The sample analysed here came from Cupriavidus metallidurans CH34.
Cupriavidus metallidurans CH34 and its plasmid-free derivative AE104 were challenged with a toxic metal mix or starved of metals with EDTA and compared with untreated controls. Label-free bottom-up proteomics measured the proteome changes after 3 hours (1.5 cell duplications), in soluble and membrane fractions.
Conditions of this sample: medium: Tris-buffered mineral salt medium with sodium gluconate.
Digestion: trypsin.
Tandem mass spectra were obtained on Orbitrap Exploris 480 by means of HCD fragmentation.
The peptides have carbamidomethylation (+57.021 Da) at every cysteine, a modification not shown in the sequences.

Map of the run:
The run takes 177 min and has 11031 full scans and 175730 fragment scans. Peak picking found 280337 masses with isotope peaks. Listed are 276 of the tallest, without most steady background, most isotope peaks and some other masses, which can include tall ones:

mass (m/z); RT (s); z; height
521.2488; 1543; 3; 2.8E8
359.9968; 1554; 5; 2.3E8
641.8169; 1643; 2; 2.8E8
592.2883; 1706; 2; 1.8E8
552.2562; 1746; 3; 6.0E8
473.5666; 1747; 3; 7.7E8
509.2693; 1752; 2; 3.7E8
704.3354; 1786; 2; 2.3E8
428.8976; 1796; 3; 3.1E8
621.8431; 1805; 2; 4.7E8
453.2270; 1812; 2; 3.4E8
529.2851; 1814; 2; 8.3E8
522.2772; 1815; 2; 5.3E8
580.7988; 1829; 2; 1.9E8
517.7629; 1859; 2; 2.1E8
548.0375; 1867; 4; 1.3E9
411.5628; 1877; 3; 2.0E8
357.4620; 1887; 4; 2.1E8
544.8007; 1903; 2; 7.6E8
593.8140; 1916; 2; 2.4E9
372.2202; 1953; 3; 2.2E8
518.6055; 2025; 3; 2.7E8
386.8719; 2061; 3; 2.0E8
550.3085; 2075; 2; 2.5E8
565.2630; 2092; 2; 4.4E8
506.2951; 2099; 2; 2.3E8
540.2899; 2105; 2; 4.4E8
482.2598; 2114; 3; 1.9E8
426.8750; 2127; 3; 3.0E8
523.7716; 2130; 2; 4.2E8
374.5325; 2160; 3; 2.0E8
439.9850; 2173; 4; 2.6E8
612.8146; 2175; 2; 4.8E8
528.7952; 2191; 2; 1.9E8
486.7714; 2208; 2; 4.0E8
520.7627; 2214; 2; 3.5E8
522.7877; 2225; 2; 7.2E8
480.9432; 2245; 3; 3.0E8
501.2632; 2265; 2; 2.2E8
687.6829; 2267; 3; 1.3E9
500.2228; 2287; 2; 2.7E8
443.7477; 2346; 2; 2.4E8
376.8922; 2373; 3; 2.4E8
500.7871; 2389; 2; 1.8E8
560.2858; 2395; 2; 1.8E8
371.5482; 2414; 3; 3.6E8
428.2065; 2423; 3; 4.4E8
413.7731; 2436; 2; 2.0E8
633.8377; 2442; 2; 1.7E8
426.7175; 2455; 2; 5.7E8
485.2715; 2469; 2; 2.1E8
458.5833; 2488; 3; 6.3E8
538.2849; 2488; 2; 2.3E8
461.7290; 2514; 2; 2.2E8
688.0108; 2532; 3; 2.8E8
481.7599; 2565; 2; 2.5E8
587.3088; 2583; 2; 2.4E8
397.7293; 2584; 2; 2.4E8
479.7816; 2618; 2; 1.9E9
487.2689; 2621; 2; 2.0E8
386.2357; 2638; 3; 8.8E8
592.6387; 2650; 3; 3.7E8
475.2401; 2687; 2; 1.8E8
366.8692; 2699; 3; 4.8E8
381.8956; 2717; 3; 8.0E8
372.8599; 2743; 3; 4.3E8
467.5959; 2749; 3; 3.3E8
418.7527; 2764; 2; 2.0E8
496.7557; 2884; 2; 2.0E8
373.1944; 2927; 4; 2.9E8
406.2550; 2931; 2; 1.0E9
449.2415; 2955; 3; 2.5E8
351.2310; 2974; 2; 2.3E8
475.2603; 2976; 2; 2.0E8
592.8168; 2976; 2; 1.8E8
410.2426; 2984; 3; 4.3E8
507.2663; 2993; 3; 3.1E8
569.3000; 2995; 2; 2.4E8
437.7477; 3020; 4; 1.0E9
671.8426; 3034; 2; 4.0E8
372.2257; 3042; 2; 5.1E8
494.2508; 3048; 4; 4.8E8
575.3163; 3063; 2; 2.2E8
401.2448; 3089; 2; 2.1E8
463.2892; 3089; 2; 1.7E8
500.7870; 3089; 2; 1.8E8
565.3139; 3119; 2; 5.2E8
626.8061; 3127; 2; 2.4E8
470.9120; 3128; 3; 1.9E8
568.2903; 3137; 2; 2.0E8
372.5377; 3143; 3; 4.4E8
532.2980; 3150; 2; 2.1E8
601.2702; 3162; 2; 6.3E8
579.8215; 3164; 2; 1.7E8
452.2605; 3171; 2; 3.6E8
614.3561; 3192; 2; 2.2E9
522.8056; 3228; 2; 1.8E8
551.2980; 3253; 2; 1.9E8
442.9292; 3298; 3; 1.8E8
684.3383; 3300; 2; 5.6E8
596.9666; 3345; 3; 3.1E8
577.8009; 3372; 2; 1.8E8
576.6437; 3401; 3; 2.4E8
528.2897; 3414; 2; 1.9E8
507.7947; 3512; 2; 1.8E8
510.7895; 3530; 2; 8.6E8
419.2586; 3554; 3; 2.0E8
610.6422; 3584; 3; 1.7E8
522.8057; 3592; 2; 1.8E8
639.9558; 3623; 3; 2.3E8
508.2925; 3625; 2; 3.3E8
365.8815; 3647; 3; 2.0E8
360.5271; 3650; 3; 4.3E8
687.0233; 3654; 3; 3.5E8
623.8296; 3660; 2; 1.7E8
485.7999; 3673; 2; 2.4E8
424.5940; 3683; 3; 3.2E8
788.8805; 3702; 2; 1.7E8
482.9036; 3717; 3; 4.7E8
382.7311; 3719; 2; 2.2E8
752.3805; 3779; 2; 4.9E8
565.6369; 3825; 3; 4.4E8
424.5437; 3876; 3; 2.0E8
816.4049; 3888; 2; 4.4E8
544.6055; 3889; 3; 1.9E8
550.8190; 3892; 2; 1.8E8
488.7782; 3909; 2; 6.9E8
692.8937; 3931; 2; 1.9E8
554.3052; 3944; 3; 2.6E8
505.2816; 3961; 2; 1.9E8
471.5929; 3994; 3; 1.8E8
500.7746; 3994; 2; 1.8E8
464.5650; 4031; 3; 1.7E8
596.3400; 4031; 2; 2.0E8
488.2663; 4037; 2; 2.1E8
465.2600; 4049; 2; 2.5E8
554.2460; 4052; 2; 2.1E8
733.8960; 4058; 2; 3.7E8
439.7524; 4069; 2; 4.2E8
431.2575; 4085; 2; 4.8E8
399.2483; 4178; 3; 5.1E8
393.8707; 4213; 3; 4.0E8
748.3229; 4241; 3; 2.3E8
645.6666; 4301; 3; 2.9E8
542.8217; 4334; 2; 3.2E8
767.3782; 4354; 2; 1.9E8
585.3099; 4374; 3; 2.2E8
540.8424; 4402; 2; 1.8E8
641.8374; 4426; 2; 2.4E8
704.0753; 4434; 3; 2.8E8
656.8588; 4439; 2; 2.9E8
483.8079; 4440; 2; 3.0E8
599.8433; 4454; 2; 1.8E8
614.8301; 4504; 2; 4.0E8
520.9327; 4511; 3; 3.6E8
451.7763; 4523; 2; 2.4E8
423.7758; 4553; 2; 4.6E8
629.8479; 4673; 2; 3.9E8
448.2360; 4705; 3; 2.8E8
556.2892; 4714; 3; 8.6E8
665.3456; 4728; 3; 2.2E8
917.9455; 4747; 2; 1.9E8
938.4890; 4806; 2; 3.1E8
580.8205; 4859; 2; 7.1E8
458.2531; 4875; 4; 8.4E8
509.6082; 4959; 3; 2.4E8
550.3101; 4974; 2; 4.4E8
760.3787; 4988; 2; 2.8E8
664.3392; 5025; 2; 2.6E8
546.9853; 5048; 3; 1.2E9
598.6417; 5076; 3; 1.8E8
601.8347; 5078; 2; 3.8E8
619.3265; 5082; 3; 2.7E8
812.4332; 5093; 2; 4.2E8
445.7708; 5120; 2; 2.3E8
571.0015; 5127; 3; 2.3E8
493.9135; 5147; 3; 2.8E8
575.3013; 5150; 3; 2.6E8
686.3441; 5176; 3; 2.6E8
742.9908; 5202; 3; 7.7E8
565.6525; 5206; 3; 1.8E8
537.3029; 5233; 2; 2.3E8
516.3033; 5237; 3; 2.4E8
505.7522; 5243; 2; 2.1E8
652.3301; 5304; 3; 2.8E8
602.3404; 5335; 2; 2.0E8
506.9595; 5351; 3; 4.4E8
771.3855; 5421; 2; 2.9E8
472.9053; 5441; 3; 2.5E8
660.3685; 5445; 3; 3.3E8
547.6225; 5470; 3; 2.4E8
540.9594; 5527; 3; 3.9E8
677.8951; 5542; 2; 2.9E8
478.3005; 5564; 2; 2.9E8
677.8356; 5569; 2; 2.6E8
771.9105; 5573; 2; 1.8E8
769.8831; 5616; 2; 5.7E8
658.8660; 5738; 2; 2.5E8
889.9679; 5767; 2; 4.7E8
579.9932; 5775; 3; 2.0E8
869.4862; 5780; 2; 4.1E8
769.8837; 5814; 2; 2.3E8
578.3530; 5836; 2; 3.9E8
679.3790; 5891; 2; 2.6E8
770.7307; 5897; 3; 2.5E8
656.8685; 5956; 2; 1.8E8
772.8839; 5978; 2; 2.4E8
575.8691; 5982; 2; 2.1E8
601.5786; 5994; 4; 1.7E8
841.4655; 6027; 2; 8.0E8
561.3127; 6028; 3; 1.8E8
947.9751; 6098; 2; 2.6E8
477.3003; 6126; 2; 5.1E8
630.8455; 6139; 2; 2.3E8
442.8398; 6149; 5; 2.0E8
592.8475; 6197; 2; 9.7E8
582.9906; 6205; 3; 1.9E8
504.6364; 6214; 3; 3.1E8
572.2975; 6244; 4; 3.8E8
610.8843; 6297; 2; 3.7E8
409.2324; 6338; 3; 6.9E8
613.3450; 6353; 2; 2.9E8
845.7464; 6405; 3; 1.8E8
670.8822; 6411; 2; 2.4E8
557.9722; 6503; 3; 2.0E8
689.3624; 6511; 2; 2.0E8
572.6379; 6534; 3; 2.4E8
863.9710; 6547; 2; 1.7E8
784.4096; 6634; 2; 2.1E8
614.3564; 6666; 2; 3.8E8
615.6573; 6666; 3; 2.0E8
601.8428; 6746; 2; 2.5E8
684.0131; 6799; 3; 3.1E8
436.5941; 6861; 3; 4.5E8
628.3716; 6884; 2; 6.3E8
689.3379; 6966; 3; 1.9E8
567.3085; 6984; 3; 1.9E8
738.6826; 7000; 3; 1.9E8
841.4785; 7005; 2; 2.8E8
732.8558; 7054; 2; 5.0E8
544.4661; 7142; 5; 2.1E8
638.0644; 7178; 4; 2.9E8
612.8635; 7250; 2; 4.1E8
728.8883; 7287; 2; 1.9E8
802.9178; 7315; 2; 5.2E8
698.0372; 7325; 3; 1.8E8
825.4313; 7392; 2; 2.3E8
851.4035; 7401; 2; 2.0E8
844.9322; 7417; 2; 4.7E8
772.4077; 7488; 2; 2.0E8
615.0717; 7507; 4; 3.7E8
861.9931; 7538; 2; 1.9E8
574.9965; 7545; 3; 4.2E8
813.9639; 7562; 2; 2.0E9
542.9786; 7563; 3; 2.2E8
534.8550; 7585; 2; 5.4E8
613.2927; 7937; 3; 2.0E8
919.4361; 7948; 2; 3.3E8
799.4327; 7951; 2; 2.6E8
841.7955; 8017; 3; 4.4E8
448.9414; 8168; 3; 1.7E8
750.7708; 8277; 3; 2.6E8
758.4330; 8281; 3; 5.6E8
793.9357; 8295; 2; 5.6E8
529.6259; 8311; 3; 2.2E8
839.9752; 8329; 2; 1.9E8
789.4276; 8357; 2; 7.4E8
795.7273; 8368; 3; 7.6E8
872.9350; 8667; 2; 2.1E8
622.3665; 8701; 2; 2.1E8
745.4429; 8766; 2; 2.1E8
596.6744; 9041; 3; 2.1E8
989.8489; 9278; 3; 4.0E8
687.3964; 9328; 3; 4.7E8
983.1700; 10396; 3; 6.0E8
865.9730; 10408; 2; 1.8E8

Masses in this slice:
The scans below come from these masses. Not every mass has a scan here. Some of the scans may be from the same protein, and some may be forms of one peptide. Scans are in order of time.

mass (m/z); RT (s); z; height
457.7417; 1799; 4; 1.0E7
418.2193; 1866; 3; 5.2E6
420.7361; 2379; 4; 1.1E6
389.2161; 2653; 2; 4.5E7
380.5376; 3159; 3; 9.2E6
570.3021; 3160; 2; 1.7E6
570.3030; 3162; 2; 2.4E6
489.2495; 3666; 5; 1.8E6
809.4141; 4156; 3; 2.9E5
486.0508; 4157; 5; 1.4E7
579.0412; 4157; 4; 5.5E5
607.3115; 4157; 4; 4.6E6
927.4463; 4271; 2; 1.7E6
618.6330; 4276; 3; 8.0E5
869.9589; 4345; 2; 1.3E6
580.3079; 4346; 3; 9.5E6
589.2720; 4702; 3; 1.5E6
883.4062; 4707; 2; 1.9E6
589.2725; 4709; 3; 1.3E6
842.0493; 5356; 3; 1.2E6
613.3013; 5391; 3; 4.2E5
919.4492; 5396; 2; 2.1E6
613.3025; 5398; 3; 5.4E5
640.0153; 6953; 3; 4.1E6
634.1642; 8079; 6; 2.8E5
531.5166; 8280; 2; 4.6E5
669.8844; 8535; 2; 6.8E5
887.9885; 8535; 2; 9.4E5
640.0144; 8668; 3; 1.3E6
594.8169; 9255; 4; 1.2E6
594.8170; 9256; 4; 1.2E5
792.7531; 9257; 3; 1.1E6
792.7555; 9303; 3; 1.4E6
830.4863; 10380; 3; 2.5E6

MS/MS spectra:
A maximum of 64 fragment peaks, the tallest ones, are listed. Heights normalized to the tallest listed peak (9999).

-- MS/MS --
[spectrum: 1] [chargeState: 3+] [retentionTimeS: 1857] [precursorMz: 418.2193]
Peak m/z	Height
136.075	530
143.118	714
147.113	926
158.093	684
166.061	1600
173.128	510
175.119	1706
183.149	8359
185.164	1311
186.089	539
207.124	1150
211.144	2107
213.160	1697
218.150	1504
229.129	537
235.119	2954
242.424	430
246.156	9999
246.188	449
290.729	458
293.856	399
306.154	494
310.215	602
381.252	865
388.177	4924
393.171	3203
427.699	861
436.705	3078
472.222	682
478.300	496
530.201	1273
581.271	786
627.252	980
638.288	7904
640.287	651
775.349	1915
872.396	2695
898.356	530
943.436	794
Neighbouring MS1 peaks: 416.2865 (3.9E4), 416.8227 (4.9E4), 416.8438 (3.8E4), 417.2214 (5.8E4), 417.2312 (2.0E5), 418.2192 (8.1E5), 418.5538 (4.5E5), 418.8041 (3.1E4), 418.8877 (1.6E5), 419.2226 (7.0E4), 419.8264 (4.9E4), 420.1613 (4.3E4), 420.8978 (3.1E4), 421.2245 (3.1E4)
Candidate: PIVAPHGGYDAR
Probability: 99%
Fragment assignments: 136.075 Imm-Y | 158.093 y1-NH3 | 175.119 y1 | 183.149 a2 | 185.164 internal IV-CO | 207.124 internal PH-CO | 211.144 b2 | 213.160 internal IV | 229.129 y2-NH3 | 235.119 internal PH | 246.156 y2 | 306.154 internal APH | 310.215 b3 | 381.252 b4 | 388.177 y7^2 | 427.699 y8-H2O^2 | 436.705 y8^2 | 472.222 y9^2 | 478.300 b5 | 581.271 y5 | 627.252 internal PHGGYD | 638.288 y6 | 775.349 y7 | 872.396 y8 | 943.436 y9

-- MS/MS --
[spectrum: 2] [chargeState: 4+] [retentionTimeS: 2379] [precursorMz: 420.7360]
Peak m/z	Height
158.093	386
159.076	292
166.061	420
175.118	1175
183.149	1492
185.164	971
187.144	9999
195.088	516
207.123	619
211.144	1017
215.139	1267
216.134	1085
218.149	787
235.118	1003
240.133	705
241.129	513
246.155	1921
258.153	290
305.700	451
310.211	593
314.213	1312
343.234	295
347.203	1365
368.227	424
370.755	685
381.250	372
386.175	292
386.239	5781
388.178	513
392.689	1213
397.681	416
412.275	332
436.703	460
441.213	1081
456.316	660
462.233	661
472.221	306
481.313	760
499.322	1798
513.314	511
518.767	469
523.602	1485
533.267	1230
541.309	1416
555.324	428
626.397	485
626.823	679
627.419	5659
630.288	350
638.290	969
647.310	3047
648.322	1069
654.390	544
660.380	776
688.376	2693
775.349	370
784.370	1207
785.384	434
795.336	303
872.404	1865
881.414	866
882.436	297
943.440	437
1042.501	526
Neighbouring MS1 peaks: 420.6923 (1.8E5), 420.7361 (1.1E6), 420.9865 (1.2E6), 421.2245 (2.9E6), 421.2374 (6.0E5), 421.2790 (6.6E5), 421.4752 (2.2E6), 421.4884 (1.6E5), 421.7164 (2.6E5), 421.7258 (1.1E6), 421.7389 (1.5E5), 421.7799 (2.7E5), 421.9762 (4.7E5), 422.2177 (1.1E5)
Compared with scan 1, this peptide measures about 427.28 Da heavier. The peaks in common include that scan's y2, y6, y7, y7^2, y8, y8^2, y9 and y9^2.
Candidate: VLSKPIVAPHGGYDAR
Probability: 99%
Fragment assignments: 158.093 y1-NH3 | 175.118 y1 | 185.164 a2 | 246.155 y2 | 310.211 internal PIV | 381.250 internal PIVA | 386.239 b12^3 | 388.178 y7^2 | 436.703 y8^2 | 472.221 y9^2 | 513.314 b10-NH3^2 | 626.823 y12^2 | 638.290 y6 | 660.380 b13^2 | 775.349 y7 | 872.404 y8 | 943.440 y9 | 1042.501 y10

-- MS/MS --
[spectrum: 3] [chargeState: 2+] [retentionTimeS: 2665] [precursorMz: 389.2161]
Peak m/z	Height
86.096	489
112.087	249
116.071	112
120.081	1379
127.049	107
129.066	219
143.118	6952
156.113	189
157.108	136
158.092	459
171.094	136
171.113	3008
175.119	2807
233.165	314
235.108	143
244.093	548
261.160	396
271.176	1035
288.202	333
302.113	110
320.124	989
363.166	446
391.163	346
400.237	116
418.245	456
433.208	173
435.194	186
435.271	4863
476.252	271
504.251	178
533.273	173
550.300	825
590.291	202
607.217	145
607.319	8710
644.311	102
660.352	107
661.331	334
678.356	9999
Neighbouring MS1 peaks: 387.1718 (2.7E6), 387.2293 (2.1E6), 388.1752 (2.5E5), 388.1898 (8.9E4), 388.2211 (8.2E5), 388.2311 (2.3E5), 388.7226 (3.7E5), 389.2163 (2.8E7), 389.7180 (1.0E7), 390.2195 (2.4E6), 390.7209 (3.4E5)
Candidate: VAGDFLR
Probability: 99%
Fragment assignments: 86.096 Imm-L/I | 112.087 Imm-R-NH3 | 120.081 Imm-F | 129.066 internal AG | 143.118 a2 | 157.108 y1-H2O | 158.092 y1-NH3 | 171.113 b2 | 175.119 y1 | 233.165 internal FL-CO | 244.093 internal AGD | 261.160 internal FL | 271.176 y2-NH3 | 288.202 y2 | 320.124 internal GDF | 391.163 internal AGDF | 418.245 y3-NH3 | 433.208 internal GDFL | 435.271 y3 | 533.273 y4-NH3 | 550.300 y4 | 590.291 y5-NH3 | 607.319 y5 | 660.352 y6-H2O | 661.331 y6-NH3 | 678.356 y6

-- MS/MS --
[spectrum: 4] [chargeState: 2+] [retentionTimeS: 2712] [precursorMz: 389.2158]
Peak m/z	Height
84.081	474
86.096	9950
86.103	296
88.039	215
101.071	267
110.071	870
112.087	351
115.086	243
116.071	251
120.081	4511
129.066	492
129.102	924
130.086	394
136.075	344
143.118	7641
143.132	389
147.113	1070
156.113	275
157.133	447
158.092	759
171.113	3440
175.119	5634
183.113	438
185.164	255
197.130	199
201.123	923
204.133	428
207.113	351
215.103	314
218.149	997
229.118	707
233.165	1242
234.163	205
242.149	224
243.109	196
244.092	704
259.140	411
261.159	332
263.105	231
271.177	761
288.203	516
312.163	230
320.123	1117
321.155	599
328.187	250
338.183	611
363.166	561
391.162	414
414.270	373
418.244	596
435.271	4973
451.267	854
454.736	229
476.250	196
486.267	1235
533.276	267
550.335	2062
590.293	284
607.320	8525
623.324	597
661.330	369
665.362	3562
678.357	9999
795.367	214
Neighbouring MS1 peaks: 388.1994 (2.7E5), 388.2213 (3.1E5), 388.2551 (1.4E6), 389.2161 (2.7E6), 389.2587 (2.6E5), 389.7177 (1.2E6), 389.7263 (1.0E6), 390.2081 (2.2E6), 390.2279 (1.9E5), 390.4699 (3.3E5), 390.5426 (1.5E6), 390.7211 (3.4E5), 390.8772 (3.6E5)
The same precursor as scan 3. The peaks in common include that scan's b2, y1, y2, y3, y5 and y6.
Candidate: VAGDFLR
Probability: 95%
Fragment assignments: 86.096 Imm-L/I | 88.039 Imm-D | 101.071 internal AG-CO | 112.087 Imm-R-NH3 | 120.081 Imm-F | 129.066 internal AG | 143.118 a2 | 158.092 y1-NH3 | 171.113 b2 | 175.119 y1 | 233.165 internal FL-CO | 244.092 internal AGD | 261.159 internal FL | 263.105 internal DF | 271.177 y2-NH3 | 288.203 y2 | 320.123 internal GDF | 391.162 internal AGDF | 418.244 y3-NH3 | 435.271 y3 | 533.276 y4-NH3 | 590.293 y5-NH3 | 607.320 y5 | 661.330 y6-NH3 | 678.357 y6

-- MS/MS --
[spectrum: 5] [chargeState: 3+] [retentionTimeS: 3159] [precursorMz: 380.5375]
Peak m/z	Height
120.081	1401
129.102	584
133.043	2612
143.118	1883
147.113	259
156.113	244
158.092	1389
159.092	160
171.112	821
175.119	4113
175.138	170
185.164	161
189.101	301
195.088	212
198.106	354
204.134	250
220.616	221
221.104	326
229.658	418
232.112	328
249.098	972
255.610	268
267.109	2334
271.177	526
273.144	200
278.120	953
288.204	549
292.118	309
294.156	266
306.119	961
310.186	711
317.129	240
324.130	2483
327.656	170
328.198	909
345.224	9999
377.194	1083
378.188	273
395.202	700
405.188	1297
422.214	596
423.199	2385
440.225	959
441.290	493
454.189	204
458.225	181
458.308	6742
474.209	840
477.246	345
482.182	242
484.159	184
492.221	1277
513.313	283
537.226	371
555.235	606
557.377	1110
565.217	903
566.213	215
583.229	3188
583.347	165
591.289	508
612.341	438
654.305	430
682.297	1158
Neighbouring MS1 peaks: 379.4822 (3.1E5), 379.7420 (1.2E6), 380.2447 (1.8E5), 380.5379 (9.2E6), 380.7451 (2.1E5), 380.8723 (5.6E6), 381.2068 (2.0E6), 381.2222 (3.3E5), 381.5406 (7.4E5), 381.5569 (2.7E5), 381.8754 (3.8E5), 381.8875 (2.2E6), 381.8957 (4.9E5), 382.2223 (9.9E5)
Candidate: EHGVCVLGLR
Probability: 99%
Fragment assignments: 133.043 Imm-C(cam) | 143.118 internal LG-CO | 158.092 y1-NH3 | 171.112 internal LG | 175.119 y1 | 195.088 internal HG | 229.658 y4^2 | 249.098 b2-H2O | 267.109 b2 | 271.177 y2-NH3 | 288.204 y2 | 292.118 b5^2 | 294.156 internal HGV | 306.119 b3-H2O | 317.129 internal GVC | 324.130 b3 | 328.198 y3-NH3 | 345.224 y3 | 395.202 a4 | 405.188 b4-H2O | 423.199 b4 | 454.189 internal HGVC | 458.308 y4 | 555.235 a5 | 557.377 y5 | 565.217 b5-H2O | 583.229 b5 | 654.305 a6 | 682.297 b6

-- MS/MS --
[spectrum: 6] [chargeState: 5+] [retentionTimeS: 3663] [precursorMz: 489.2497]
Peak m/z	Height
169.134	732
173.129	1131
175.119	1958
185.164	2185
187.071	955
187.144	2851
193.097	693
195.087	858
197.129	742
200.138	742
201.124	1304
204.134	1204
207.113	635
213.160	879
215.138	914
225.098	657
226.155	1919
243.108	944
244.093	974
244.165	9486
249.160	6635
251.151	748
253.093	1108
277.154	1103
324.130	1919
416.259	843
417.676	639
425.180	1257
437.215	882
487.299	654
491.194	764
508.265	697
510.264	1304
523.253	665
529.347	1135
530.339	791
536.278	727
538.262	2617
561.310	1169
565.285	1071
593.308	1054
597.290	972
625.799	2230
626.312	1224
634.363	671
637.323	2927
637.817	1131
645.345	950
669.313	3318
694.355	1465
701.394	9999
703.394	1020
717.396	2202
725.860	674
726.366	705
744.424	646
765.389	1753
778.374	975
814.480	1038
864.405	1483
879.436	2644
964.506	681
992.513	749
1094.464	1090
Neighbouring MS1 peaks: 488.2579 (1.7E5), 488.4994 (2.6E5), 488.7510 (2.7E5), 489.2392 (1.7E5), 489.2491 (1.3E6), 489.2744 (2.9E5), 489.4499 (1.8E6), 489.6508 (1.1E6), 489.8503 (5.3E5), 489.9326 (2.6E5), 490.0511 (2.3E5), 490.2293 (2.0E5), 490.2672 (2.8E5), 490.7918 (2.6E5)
Candidate: LTADHLVGANLSGHDSHGVGM(+15.99)IPK
Probability: 90%
Fragment assignments: 187.144 a2 | 197.129 b2-H2O | 215.138 b2 | 226.155 y2-H2O | 243.108 internal GAN | 244.165 y2 | 324.130 internal ADH | 425.180 internal TADH | 437.215 internal ADHL | 510.264 a5 | 538.262 b5 | 561.310 y5 | 597.290 y11^2 | 625.799 y12^2 | 669.313 y13^2 | 717.396 y7 | 725.860 y14^2 | 726.366 y14^2 13C | 992.513 b10

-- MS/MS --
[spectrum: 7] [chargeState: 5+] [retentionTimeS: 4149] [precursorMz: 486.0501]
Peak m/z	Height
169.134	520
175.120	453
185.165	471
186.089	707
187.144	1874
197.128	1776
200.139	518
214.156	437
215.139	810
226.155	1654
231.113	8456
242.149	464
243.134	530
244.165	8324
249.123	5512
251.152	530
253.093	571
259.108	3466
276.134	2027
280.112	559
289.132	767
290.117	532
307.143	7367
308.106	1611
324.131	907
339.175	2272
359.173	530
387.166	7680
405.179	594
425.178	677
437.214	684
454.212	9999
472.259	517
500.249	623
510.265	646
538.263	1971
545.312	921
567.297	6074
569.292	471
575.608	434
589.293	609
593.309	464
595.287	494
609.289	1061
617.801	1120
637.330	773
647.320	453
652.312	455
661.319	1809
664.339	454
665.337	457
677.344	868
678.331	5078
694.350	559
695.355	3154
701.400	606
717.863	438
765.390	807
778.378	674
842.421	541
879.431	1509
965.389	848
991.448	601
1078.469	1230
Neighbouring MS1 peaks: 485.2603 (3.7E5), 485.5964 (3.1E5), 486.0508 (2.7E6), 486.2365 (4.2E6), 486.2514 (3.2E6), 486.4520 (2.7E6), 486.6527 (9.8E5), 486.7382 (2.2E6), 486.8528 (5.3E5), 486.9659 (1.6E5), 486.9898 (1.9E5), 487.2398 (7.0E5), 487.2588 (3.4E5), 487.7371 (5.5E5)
Compared with scan 6, this peptide measures about 16.00 Da lighter. The peaks in common include scan 6's b2, b5 and y2. Moved by the same mass, divided by the ion's charge: scan 6's y5 to 545.312, y7 to 701.400, y11^2 to 589.293, y12^2 to 617.801, y13^2 to 661.319.
Candidate: LTADHLVGANLSGHDSHGVGMIPK
Probability: 90%
Fragment assignments: 187.144 a2 | 197.128 b2-H2O | 215.139 b2 | 226.155 y2-H2O | 244.165 y2 | 324.131 internal ADH | 425.178 internal TADH | 437.214 internal ADHL | 510.265 a5 | 538.263 b5 | 545.312 y5 | 589.293 y11^2 | 609.289 y12-NH3^2 | 617.801 y12^2 | 652.312 y13-H2O^2 | 661.319 y13^2 | 701.400 y7 | 717.863 y14^2
Likely also present: EFQIFCK, 2+, precursor 486.24. Ions: 307.143 y2 | 405.179 b3 | 454.212 y3 | 567.297 y4 | 695.355 y5 | 842.421 y6

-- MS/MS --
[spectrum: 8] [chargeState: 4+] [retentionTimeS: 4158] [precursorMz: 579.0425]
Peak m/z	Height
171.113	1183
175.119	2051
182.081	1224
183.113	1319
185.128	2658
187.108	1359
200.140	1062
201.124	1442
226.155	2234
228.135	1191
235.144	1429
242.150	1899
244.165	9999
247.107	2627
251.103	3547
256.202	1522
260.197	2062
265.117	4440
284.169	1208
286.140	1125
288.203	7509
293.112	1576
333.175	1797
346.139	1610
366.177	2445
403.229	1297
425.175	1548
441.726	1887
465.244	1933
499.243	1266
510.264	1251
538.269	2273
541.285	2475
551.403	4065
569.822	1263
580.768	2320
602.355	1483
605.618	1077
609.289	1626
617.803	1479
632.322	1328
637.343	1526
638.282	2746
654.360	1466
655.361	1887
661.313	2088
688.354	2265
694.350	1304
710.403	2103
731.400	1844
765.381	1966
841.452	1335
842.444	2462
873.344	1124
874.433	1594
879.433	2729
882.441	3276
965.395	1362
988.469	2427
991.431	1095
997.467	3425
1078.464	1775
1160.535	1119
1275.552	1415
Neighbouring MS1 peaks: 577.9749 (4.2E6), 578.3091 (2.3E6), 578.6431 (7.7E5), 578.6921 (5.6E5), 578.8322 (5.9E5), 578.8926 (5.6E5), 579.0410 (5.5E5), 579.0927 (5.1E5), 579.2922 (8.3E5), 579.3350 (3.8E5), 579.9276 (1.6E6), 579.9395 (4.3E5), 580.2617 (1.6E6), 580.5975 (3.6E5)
Against scan 7, the neutral mass is about 113.07 Da lighter. The two peak together, so the shorter may have broken off the longer in the ion source. Shared peaks include scan 7's y2, y12^2 and y13^2.
Candidate: TADHLVGANLSGHDSHGVGMIPK
Probability: 90%
Fragment assignments: 226.155 y2-H2O | 228.135 internal VGA | 244.165 y2 | 366.177 internal DHL | 425.175 b4 | 465.244 internal DHLV | 510.264 a5 | 538.269 b5 | 609.289 b19^3 | 617.803 y12^2 | 637.343 b6 | 661.313 y13^2 | 694.350 b7 | 765.381 b8 | 879.433 b9 | 1160.535 y11-NH3

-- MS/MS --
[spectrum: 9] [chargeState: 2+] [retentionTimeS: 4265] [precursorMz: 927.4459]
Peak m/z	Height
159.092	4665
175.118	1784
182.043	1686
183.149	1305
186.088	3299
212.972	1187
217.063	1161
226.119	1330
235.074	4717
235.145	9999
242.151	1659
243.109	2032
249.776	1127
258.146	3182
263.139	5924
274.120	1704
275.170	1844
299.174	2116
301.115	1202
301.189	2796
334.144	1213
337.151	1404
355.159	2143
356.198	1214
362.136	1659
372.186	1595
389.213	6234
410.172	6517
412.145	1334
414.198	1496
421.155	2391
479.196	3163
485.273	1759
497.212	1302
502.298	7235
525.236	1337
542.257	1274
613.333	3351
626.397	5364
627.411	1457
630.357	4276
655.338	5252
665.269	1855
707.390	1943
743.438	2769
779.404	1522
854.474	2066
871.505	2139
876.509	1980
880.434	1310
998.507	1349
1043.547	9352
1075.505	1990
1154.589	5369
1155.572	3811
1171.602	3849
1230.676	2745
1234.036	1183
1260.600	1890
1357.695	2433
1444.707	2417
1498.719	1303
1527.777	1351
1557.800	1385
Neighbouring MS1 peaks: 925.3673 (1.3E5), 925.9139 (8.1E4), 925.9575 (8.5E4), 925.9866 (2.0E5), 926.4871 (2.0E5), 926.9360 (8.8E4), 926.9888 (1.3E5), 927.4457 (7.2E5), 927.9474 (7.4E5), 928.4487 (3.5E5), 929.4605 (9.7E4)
Candidate: YVM(+15.99)SWQGDQLQLNQK
Probability: 99%
Fragment assignments: 159.092 Imm-W | 186.088 internal QG | 217.063 internal M(+15.99)S-H2O | 235.074 internal M(+15.99)S | 235.145 a2 | 242.151 internal QL | 243.109 internal NQ | 258.146 y2-NH3 | 263.139 b2 | 274.120 internal SW | 275.170 y2 | 301.115 internal QGD | 334.144 internal VM(+15.99)S | 372.186 y3-NH3 | 389.213 y3 | 410.172 b3 | 414.198 internal GDQL | 421.155 internal M(+15.99)SW | 479.196 b4-H2O | 485.273 y4-NH3 | 497.212 b4 | 502.298 y4 | 613.333 y5-NH3 | 630.357 y5 | 665.269 b5-H2O | 743.438 y6 | 854.474 y7-NH3 | 871.505 y7 | 1043.547 y9 | 1154.589 y10-NH3 | 1171.602 y10 | 1357.695 y11 | 1444.707 y12

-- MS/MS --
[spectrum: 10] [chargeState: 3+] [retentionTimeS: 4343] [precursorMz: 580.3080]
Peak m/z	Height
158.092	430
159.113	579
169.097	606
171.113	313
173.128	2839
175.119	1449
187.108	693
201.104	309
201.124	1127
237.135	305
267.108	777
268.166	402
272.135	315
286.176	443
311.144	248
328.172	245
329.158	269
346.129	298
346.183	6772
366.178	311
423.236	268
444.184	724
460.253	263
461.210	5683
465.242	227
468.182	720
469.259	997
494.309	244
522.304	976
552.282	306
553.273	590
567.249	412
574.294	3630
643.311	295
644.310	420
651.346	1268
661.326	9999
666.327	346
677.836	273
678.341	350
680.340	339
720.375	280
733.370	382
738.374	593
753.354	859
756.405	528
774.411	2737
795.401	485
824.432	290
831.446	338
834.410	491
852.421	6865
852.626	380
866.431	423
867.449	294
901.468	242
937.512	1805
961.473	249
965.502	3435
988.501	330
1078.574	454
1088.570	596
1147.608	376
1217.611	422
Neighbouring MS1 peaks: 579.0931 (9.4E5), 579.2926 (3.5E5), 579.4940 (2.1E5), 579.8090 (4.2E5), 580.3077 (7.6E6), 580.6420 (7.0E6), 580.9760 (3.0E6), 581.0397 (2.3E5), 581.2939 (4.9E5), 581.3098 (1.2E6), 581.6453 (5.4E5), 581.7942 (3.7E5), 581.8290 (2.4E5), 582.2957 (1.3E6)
Candidate: VSVVHESGGILSLDGNR
Probability: 99%
Fragment assignments: 158.092 y1-NH3 | 159.113 a2 | 169.097 b2-H2O | 171.113 internal GI | 173.128 internal LS-CO | 175.119 y1 | 187.108 b2 | 201.124 internal LS | 237.135 internal VH | 267.108 internal HE | 268.166 b3-H2O | 272.135 y2-NH3 | 286.176 b3 | 328.172 y3-H2O | 329.158 y3-NH3 | 346.183 y3 | 366.178 internal VHE | 423.236 internal SVVH | 444.184 y4-NH3 | 461.210 y4 | 465.242 internal VVHE | 494.309 a5 | 522.304 b5 | 574.294 y5 | 643.311 y6-H2O | 651.346 b6 | 661.326 y6 | 677.836 y13^2 | 678.341 y13^2 13C | 738.374 b7 | 756.405 y7-H2O | 774.411 y7 | 795.401 b8 | 834.410 b9-H2O | 852.421 b9 | 937.512 a10 | 965.502 b10 | 1088.570 y11 | 1147.608 b12-H2O | 1217.611 y12

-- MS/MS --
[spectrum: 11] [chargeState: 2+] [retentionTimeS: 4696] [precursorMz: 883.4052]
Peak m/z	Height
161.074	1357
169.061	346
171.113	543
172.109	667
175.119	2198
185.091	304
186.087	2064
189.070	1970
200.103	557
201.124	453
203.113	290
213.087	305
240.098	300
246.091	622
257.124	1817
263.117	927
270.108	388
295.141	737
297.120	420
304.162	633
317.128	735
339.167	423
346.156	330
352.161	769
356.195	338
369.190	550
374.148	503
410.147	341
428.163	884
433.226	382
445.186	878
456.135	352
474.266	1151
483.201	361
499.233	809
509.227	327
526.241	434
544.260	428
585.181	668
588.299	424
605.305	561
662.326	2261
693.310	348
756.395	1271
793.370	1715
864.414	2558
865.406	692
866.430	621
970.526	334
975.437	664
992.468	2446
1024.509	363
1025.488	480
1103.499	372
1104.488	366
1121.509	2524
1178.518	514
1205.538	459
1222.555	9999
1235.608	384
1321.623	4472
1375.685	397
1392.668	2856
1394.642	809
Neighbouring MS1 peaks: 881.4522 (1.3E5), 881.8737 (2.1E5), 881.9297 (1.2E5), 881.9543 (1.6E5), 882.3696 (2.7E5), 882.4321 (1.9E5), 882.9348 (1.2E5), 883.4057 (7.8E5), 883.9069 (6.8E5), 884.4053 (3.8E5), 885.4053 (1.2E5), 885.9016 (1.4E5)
Candidate: GMGQAVTEQAMGMGIER
Probability: 99%
Fragment assignments: 161.074 a2 | 171.113 internal AV | 172.109 internal QA-CO | 175.119 y1 | 186.087 internal GQ | 189.070 b2 | 200.103 internal QA | 201.124 internal VT | 246.091 b3 | 257.124 internal GQA | 304.162 y2 | 317.128 internal MGQ | 346.156 a4 | 356.195 internal GQAV | 374.148 b4 | 428.163 b5-NH3 | 445.186 b5 | 474.266 y4 | 526.241 b6-H2O | 544.260 b6 | 605.305 y5 | 662.326 y6 | 793.370 y7 | 864.414 y8 | 975.437 y9-NH3 | 992.468 y9 | 1103.499 y10-H2O | 1104.488 b11 | 1121.509 y10 | 1205.538 y11-NH3 | 1222.555 y11 | 1321.623 y12 | 1392.668 y13

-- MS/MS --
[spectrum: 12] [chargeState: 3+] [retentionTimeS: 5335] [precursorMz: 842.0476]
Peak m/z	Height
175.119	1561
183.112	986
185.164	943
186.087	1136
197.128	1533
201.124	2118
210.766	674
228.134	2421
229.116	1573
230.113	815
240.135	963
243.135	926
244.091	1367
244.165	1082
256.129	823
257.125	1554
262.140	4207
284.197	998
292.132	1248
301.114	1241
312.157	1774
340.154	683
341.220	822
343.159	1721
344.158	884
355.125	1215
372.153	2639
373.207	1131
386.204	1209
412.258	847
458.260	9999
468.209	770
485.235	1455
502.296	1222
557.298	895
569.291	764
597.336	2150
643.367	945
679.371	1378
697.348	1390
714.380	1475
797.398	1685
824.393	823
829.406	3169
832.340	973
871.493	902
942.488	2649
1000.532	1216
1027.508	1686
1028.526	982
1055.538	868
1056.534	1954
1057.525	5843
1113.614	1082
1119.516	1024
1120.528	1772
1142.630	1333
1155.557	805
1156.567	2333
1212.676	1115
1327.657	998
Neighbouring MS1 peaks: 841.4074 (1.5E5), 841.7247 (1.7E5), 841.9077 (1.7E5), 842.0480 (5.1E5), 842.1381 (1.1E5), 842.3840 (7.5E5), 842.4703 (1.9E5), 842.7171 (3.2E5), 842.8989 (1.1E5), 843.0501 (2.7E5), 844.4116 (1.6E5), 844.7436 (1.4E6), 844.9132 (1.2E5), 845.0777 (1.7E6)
Candidate: LDNAAMTDMNYQVDIDQQPVDK
Probability: 99%
Fragment assignments: 186.087 internal NA | 197.128 internal PV | 201.124 a2 | 228.134 internal QV | 229.116 b2 | 244.091 internal DQ | 257.125 internal QQ | 262.140 y2 | 301.114 internal DNA | 312.157 internal PVD | 343.159 b3 | 372.153 internal DQQ | 458.260 y4 | 468.209 b5-NH3 | 485.235 b5 | 569.291 y5-NH3 | 697.348 y6-NH3 | 714.380 y6 | 829.406 y7 | 832.340 b8 | 942.488 y8 | 1057.525 y9 | 1156.567 y10

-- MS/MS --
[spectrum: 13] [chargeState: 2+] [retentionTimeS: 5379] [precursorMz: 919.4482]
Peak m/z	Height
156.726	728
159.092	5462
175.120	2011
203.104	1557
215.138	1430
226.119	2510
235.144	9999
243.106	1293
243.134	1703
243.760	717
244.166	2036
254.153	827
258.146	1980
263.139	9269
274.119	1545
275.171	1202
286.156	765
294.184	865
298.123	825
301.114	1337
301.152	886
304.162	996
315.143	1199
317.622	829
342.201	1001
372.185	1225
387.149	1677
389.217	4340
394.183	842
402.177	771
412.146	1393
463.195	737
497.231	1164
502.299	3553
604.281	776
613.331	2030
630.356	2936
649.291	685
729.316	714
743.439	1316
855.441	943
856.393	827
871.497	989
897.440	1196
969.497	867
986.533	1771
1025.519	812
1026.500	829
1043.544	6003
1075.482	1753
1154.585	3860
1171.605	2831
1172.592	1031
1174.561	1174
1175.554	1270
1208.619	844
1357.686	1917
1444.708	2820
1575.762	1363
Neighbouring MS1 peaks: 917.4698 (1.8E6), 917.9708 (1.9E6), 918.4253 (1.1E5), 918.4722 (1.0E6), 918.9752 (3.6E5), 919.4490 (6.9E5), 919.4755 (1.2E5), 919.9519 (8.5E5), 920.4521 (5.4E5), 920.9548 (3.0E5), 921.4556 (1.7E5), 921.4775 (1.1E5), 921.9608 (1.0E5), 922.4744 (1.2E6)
Against scan 9, this peptide measures about 16.00 Da lighter. The peaks in common include that scan's y4, y5, y6, y7, y9, y10, y11 and y12. Shifted by that mass: that scan's b3 to 394.183.
Candidate: YVMSWQGDQLQLNQK
Probability: 99%
Fragment assignments: 159.092 Imm-W | 235.144 a2 | 258.146 y2-NH3 | 263.139 b2 | 274.119 internal SW | 275.171 y2 | 301.114 internal QGD | 315.143 internal WQ | 372.185 y3-NH3 | 389.217 y3 | 394.183 b3 | 402.177 internal SWQ | 463.195 b4-H2O | 502.299 y4 | 613.331 y5-NH3 | 630.356 y5 | 649.291 b5-H2O | 743.439 y6 | 871.497 y7 | 969.497 y8-NH3 | 986.533 y8 | 1025.519 y9-H2O | 1043.544 y9 | 1154.585 y10-NH3 | 1171.605 y10 | 1357.686 y11 | 1444.708 y12 | 1575.762 y13

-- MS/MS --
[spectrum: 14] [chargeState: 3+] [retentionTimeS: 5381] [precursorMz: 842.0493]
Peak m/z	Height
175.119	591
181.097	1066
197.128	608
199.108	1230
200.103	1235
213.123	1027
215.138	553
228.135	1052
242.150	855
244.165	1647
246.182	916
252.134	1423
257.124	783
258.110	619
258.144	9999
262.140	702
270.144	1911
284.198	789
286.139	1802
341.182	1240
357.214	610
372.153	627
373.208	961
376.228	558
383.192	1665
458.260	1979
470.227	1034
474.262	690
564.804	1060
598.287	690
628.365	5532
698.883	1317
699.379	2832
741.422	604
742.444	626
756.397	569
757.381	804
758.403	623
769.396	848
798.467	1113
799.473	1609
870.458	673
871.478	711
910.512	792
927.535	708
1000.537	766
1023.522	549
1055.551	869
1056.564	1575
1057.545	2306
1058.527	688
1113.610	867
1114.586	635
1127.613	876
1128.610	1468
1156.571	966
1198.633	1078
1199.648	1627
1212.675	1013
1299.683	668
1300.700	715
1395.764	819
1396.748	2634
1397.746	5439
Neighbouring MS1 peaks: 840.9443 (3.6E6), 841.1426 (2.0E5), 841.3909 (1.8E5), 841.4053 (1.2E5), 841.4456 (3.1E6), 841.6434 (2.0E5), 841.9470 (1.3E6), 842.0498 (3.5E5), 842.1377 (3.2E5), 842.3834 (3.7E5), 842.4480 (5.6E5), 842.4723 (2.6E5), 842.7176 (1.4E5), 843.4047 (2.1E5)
Same precursor as scan 12. The peaks in common include scan 12's y2, y4 and y10.
Candidate: LDNAAMTDMNYQVDIDQQPVDK
Probability: 60%
Fragment assignments: 262.140 y2 | 458.260 y4 | 1156.571 y10

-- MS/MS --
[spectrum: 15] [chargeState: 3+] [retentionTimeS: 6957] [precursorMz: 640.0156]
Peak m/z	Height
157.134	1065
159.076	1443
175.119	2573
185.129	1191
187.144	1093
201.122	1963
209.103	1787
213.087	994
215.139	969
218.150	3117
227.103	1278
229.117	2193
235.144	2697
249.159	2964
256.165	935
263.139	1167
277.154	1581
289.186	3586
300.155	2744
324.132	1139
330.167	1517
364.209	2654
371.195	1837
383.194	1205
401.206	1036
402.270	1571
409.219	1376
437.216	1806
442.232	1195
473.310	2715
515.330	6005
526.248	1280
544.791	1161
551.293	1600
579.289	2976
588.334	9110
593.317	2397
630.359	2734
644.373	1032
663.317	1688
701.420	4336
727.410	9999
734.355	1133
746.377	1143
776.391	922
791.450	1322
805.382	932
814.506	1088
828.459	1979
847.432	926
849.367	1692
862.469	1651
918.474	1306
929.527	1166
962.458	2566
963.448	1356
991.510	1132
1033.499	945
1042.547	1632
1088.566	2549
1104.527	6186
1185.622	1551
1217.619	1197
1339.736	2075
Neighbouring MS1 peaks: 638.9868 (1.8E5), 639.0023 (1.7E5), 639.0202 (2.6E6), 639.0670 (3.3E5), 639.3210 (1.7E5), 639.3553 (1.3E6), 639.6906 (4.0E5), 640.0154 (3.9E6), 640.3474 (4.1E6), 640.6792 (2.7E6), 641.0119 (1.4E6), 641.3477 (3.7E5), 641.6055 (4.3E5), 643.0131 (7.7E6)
Candidate: AALDAHPELADLLN(+0.98)ALAAK
Probability: 99%
Fragment assignments: 201.122 y2-NH3 | 218.150 y2 | 256.165 b3 | 289.186 y3 | 300.155 internal ALD | 324.132 internal DAH | 371.195 b4 | 402.270 y4 | 437.216 internal LDAH | 442.232 b5 | 473.310 y5 | 526.248 internal PELAD | 551.293 a6 | 579.289 b6 | 588.334 y6 | 701.420 y7 | 805.382 b8 | 814.506 y8 | 918.474 b9 | 929.527 y9 | 1104.527 b11 | 1217.619 b12 | 1339.736 y13

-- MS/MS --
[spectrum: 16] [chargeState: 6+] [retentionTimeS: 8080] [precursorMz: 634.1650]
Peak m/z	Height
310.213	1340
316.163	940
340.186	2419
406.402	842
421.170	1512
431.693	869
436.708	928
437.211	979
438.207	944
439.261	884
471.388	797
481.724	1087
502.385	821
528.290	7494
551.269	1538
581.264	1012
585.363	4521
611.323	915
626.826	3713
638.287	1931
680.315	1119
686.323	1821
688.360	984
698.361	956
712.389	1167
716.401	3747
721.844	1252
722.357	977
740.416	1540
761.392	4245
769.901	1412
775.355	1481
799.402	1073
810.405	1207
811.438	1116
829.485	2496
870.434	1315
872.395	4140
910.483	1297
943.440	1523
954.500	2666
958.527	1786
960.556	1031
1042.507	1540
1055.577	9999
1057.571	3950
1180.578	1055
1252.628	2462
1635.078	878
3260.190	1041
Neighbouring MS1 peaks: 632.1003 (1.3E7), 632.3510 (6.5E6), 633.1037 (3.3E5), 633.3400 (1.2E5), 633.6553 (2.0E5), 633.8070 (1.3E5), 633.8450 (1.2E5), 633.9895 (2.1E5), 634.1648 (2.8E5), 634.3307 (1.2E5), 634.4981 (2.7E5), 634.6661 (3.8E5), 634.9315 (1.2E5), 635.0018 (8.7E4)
Against scan 2, the neutral mass is about 2120.03 Da heavier. The peaks in common include that scan's y6, y7, y8, y8^2, y9, y10 and y12^2.
Candidate: VGHWAEQATAAGMISIHFVNVLSKPIVAPHGGYDAR
Probability: 90%
Fragment assignments: 310.213 internal PIV | 431.693 b8-NH3^2 | 436.708 y8^2 | 437.211 y8^2 13C | 481.724 b9-H2O^2 | 551.269 b5 | 581.264 y5 | 626.826 y12^2 | 638.287 y6 | 680.315 b6 | 775.355 y7 | 872.395 y8 | 943.440 y9 | 1042.507 y10 | 1252.628 y12

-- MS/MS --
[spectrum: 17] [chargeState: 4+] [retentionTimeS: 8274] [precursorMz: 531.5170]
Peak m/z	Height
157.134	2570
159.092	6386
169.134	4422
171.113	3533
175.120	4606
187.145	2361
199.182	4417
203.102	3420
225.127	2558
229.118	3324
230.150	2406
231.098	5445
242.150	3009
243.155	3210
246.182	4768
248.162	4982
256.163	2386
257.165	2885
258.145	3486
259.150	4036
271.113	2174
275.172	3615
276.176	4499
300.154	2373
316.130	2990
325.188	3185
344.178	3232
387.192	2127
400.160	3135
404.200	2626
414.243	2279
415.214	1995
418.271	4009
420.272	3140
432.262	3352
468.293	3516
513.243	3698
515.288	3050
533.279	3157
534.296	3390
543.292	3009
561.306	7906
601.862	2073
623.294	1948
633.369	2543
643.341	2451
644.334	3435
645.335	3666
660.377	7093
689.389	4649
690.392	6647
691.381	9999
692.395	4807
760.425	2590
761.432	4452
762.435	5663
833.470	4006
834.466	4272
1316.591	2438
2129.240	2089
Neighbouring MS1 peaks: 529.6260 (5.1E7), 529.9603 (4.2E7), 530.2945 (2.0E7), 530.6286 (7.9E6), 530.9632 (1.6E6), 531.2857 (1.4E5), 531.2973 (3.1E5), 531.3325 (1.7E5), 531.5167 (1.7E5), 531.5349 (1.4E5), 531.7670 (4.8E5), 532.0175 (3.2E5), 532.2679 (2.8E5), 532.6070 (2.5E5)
Candidate: LGSSTTFGHEVEAFVEWVK
Probability: 90%
Fragment assignments: 159.092 Imm-W | 171.113 b2 | 230.150 a3 | 246.182 y2 | 258.145 b3 | 300.154 internal VEA | 432.262 y3 | 543.292 y4-H2O | 561.306 y4 | 623.294 b12^2 | 643.341 y5-NH3 | 660.377 y5

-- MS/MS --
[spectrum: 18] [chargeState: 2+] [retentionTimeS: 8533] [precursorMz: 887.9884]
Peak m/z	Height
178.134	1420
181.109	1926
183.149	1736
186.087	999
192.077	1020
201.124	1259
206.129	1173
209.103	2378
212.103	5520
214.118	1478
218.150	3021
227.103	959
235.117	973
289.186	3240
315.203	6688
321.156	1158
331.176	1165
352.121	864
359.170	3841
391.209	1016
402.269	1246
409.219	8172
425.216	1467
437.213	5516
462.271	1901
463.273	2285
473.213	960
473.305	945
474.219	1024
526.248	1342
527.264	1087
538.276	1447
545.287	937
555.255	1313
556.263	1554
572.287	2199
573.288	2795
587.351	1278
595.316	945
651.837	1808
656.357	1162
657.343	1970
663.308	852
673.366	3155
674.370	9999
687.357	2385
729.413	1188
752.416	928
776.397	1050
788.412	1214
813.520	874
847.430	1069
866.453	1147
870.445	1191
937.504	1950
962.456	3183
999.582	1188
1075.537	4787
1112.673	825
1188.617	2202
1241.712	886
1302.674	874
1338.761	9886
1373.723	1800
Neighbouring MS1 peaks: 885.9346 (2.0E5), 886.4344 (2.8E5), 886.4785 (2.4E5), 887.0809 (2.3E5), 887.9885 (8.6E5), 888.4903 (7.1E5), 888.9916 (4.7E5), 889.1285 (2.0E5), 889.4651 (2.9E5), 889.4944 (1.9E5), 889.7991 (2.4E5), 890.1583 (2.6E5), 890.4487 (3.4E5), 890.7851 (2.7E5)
Relative to scan 15, this peptide measures about 143.06 Da lighter. Shared peaks include that scan's y2, y3, y4 and y5.
Candidate: LDAHPELADLLNALAAK
Probability: 99%
Fragment assignments: 201.124 a2 | 218.150 y2 | 289.186 y3 | 402.269 y4 | 409.219 a4 | 437.213 b4 | 473.305 y5 | 526.248 internal PELAD | 538.276 b10^2 | 587.351 y6 | 651.837 b12^2 | 663.308 b6 | 687.357 b13^2 | 729.413 y14-H2O^2 | 776.397 b7 | 813.520 y8 | 847.430 b8 | 962.456 b9 | 999.582 y10 | 1075.537 b10 | 1112.673 y11 | 1188.617 b11 | 1241.712 y12 | 1302.674 b12 | 1338.761 y13 | 1373.723 b13

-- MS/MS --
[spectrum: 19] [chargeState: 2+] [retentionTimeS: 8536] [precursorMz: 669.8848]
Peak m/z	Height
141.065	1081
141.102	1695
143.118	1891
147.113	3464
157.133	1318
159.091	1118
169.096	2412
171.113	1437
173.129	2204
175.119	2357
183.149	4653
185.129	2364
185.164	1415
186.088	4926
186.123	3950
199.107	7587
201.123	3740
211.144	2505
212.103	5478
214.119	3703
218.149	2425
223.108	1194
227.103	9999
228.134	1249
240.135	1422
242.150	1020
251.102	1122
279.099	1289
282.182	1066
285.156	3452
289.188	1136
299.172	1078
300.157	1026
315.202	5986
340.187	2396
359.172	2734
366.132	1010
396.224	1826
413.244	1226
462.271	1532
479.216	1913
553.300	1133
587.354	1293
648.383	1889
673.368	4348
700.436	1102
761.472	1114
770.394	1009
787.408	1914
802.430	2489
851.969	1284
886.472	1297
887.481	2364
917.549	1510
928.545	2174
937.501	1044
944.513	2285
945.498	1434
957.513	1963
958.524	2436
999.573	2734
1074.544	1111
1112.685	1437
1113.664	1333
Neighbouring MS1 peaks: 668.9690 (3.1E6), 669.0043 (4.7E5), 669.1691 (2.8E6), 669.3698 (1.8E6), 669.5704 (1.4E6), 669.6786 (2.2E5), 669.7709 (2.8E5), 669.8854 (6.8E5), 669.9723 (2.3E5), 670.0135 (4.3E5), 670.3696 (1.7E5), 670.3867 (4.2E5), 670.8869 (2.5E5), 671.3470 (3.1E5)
Relative to scan 18, this peptide measures about 436.21 Da lighter. The two peak together, so the shorter may have broken off the longer in the ion source. Shared peaks include scan 18's y2, y3, y6, y10 and y11. Moved by the same mass: scan 18's b6 to 227.103 (b2 here), b7 to 340.187 (b3 here), b13 to 937.501 (b9 here).
Candidate: PELADLLNALAAK
Probability: 99%
Fragment assignments: 147.113 y1 | 199.107 a2 | 201.123 y2-NH3 | 218.149 y2 | 227.103 b2 | 289.188 y3 | 299.172 internal LNA | 300.157 internal LAD | 340.187 b3 | 587.354 y6 | 700.436 y7 | 928.545 y9 | 937.501 b9 | 999.573 y10 | 1112.685 y11

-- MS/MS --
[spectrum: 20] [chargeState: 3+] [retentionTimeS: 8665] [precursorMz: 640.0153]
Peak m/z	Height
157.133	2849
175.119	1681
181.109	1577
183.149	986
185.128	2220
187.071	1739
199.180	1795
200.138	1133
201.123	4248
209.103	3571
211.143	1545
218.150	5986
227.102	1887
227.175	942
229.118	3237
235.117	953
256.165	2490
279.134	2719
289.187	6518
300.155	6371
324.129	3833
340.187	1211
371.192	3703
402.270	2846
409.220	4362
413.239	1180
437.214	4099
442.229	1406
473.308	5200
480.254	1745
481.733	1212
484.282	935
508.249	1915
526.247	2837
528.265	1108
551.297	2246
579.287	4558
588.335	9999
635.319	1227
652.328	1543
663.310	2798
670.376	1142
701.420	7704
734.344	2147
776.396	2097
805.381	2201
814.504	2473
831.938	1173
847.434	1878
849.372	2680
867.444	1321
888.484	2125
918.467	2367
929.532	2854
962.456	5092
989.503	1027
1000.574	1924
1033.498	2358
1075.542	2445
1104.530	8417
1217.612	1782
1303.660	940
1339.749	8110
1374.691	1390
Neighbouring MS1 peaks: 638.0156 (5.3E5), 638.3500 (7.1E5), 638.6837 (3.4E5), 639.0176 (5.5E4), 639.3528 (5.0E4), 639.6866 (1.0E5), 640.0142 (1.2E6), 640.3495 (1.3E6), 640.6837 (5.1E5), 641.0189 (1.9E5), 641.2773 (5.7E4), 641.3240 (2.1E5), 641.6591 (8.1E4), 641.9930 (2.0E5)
The same precursor as scan 15, but 28 min later. Recurring here: scan 15's y3, y4, y5, y6, y7, y8, y9 and y13.
Candidate: AALDAHPELADLLN(+0.98)ALAAK
Probability: 99%
Fragment assignments: 157.133 internal AL-CO | 181.109 internal AH-CO | 185.128 internal AL | 187.071 internal DA | 199.180 internal LL-CO | 200.138 y2-H2O | 201.123 y2-NH3 | 209.103 internal AH | 218.150 y2 | 227.102 internal PE | 227.175 internal LL | 229.118 internal LD | 235.117 internal HP | 256.165 b3 | 289.187 y3 | 300.155 internal ALD | 324.129 internal DAH | 340.187 internal PEL | 371.192 b4 | 402.270 y4 | 413.239 internal LADL | 437.214 internal LDAH | 442.229 b5 | 473.308 y5 | 526.247 internal PELAD | 551.297 a6 | 579.287 b6 | 588.335 y6 | 670.376 y13^2 | 701.420 y7 | 805.381 b8 | 814.504 y8 | 831.938 y16^2 | 888.484 y17^2 | 918.467 b9 | 929.532 y9 | 989.503 b10 | 1000.574 y10 | 1104.530 b11 | 1217.612 b12 | 1339.749 y13

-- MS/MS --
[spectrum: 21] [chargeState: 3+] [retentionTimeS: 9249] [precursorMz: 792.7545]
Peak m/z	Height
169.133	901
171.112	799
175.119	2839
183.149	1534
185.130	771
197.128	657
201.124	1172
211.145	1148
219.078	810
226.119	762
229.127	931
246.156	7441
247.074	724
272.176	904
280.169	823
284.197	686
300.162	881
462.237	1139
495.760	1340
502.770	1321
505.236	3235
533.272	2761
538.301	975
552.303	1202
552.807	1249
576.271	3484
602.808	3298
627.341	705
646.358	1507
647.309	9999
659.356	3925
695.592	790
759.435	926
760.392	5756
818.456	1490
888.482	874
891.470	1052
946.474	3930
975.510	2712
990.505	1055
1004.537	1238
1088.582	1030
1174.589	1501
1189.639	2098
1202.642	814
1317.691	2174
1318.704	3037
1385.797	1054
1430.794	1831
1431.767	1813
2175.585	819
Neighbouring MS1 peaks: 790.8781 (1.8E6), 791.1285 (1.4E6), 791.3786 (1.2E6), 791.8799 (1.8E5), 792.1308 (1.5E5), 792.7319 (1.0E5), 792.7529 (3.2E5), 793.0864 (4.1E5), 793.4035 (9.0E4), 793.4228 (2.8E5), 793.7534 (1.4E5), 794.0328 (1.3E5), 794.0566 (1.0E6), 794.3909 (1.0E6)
Candidate: IPTAGLHQWVVDLWLAAGSDAR
Probability: 99%
Fragment assignments: 171.112 internal GL | 175.119 y1 | 183.149 a2 | 185.130 internal LA | 211.145 b2 | 229.127 y2-NH3 | 246.156 y2 | 284.197 a3 | 502.770 b9^2 | 505.236 y5 | 552.303 b10^2 | 552.807 b10^2 13C | 576.271 y6 | 647.309 y7 | 659.356 b12^2 | 760.392 y8 | 818.456 b8 | 946.474 y9 | 1004.537 b9 | 1174.589 y11 | 1317.691 b12 | 1318.704 b12 13C | 1430.794 b13

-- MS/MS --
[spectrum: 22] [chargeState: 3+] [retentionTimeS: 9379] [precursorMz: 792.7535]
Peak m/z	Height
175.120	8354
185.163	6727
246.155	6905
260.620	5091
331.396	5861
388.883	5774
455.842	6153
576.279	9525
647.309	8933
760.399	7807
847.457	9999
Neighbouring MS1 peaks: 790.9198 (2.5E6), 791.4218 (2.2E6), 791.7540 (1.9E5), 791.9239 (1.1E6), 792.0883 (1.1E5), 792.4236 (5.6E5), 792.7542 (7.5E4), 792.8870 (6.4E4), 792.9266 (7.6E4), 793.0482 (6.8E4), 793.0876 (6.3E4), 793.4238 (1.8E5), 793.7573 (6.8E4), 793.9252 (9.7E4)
The same precursor as scan 21, but 2 min later. The peaks in common include that scan's y1, y2, y6, y7 and y8.
Candidate: IPTAGLHQWVVDLWLAAGSDAR
Probability: 60%
Fragment assignments: 175.120 y1 | 246.155 y2 | 576.279 y6 | 647.309 y7 | 760.399 y8

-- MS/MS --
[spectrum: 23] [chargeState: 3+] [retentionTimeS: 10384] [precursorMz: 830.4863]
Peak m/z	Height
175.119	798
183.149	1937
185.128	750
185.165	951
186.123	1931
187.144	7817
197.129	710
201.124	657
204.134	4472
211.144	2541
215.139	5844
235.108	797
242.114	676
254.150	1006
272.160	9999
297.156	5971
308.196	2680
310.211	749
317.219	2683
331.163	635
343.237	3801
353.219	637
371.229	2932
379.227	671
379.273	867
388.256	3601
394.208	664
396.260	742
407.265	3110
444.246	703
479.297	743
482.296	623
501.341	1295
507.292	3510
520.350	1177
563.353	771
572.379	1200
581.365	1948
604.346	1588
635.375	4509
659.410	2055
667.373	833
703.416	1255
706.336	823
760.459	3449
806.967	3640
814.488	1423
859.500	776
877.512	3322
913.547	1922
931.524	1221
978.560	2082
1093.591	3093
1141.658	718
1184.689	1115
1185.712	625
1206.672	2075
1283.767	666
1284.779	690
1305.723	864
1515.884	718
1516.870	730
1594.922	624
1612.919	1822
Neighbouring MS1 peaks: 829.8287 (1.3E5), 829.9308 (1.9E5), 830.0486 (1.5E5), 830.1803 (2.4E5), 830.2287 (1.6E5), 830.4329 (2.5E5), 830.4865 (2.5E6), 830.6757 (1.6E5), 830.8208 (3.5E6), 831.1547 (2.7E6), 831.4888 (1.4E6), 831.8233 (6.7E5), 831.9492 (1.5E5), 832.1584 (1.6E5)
Candidate: TIGVPLPAQPPLVLDFATSAIALGK
Probability: 99%
Fragment assignments: 183.149 internal PL-CO | 185.128 internal AI | 186.123 y2-H2O | 187.144 a2 | 197.129 b2-H2O | 204.134 y2 | 211.144 internal PL | 215.139 b2 | 254.150 b3-H2O | 272.160 b3 | 297.156 internal PAQ | 308.196 internal PLP | 310.211 internal VPL | 317.219 y3 | 331.163 internal ATSA | 343.237 a4 | 353.219 b4-H2O | 371.229 b4 | 388.256 y4 | 394.208 internal PAQP | 407.265 internal VPLP | 501.341 y5 | 507.292 internal PLPAQ | 520.350 internal PPLVL | 563.353 b6-H2O | 572.379 y6 | 581.365 b6 | 604.346 internal PLPAQP | 635.375 internal PPLVLD | 659.410 y7 | 760.459 y8 | 806.967 y16^2 | 859.500 b9-H2O | 877.512 b9 | 978.560 y10 | 1093.591 y11 | 1206.672 y12 | 1283.767 b13 | 1284.779 b13 13C | 1515.884 y15 | 1594.922 y16-H2O | 1612.919 y16

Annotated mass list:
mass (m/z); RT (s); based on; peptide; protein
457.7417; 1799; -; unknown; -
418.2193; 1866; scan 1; PIVAPHGGYDAR; ybiC
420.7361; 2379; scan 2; VLSKPIVAPHGGYDAR; ybiC
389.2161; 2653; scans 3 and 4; VAGDFLR; Substrate-binding region of ABC-type glycine betaine transport system: QATfamily (Q1LQ90)
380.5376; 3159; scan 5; EHGVCVLGLR; ybiC
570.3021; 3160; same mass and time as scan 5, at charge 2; EHGVCVLGLR; ybiC
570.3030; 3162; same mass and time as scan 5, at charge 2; EHGVCVLGLR; ybiC
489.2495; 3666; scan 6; LTADHLVGANLSGHDSHGVGM(+15.99)IPK; ybiC
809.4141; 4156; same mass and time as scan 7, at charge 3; LTADHLVGANLSGHDSHGVGMIPK; ybiC
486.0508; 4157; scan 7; LTADHLVGANLSGHDSHGVGMIPK; ybiC
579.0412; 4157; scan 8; TADHLVGANLSGHDSHGVGMIPK; ybiC
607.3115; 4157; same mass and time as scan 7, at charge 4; LTADHLVGANLSGHDSHGVGMIPK; ybiC
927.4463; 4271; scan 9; YVM(+15.99)SWQGDQLQLNQK; ybiC
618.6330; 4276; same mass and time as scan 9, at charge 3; YVM(+15.99)SWQGDQLQLNQK; ybiC
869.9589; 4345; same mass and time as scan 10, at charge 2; VSVVHESGGILSLDGNR; ybiC
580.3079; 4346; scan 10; VSVVHESGGILSLDGNR; ybiC
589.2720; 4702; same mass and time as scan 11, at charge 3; GMGQAVTEQAMGMGIER; ybiC
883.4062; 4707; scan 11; GMGQAVTEQAMGMGIER; ybiC
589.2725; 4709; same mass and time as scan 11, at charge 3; GMGQAVTEQAMGMGIER; ybiC
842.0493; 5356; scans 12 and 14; LDNAAMTDMNYQVDIDQQPVDK; Substrate-binding region of ABC-type glycine betaine transport system: QATfamily (Q1LQ90)
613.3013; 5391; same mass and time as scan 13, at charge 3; YVMSWQGDQLQLNQK; ybiC
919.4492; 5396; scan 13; YVMSWQGDQLQLNQK; ybiC
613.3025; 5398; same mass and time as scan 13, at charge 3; YVMSWQGDQLQLNQK; ybiC
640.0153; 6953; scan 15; AALDAHPELADLLN(+0.98)ALAAK; Substrate-binding region of ABC-type glycine betaine transport system: QATfamily (Q1LQ90)
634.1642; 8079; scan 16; VGHWAEQATAAGMISIHFVNVLSKPIVAPHGGYDAR; ybiC
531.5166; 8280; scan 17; LGSSTTFGHEVEAFVEWVK; ybiC
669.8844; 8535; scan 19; PELADLLNALAAK; Substrate-binding region of ABC-type glycine betaine transport system: QATfamily (Q1LQ90)
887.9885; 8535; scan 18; LDAHPELADLLNALAAK; Substrate-binding region of ABC-type glycine betaine transport system: QATfamily (Q1LQ90)
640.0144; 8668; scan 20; AALDAHPELADLLN(+0.98)ALAAK; Substrate-binding region of ABC-type glycine betaine transport system: QATfamily (Q1LQ90)
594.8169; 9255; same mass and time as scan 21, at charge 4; IPTAGLHQWVVDLWLAAGSDAR; ybiC
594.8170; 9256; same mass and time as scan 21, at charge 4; IPTAGLHQWVVDLWLAAGSDAR; ybiC
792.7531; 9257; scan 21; IPTAGLHQWVVDLWLAAGSDAR; ybiC
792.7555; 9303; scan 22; IPTAGLHQWVVDLWLAAGSDAR (uncertain); ybiC, if the peptide is right
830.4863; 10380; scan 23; TIGVPLPAQPPLVLDFATSAIALGK; ybiC

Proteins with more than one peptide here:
- Scans 1, 2, 5, 6, 7, 8, 9, 10, 11, 13, 16, 17, 21 and 23: 12 peptides of Hydroxyacid dehydrogenase (ybiC, Q1LMV9). These scans cover residues 6-27, 31-103, 106-115, 123-158, 165-189 and 283-301 of its 364 residues. Scan 22 may belong here too.
- Scans 3, 4, 12, 15, 18, 19 and 20: 5 peptides of Substrate-binding region of ABC-type glycine betaine transport system: QATfamily (Rmet_0800, Q1LQ90). These scans cover residues 264-311 of its 316 residues. Scan 14 may belong here too.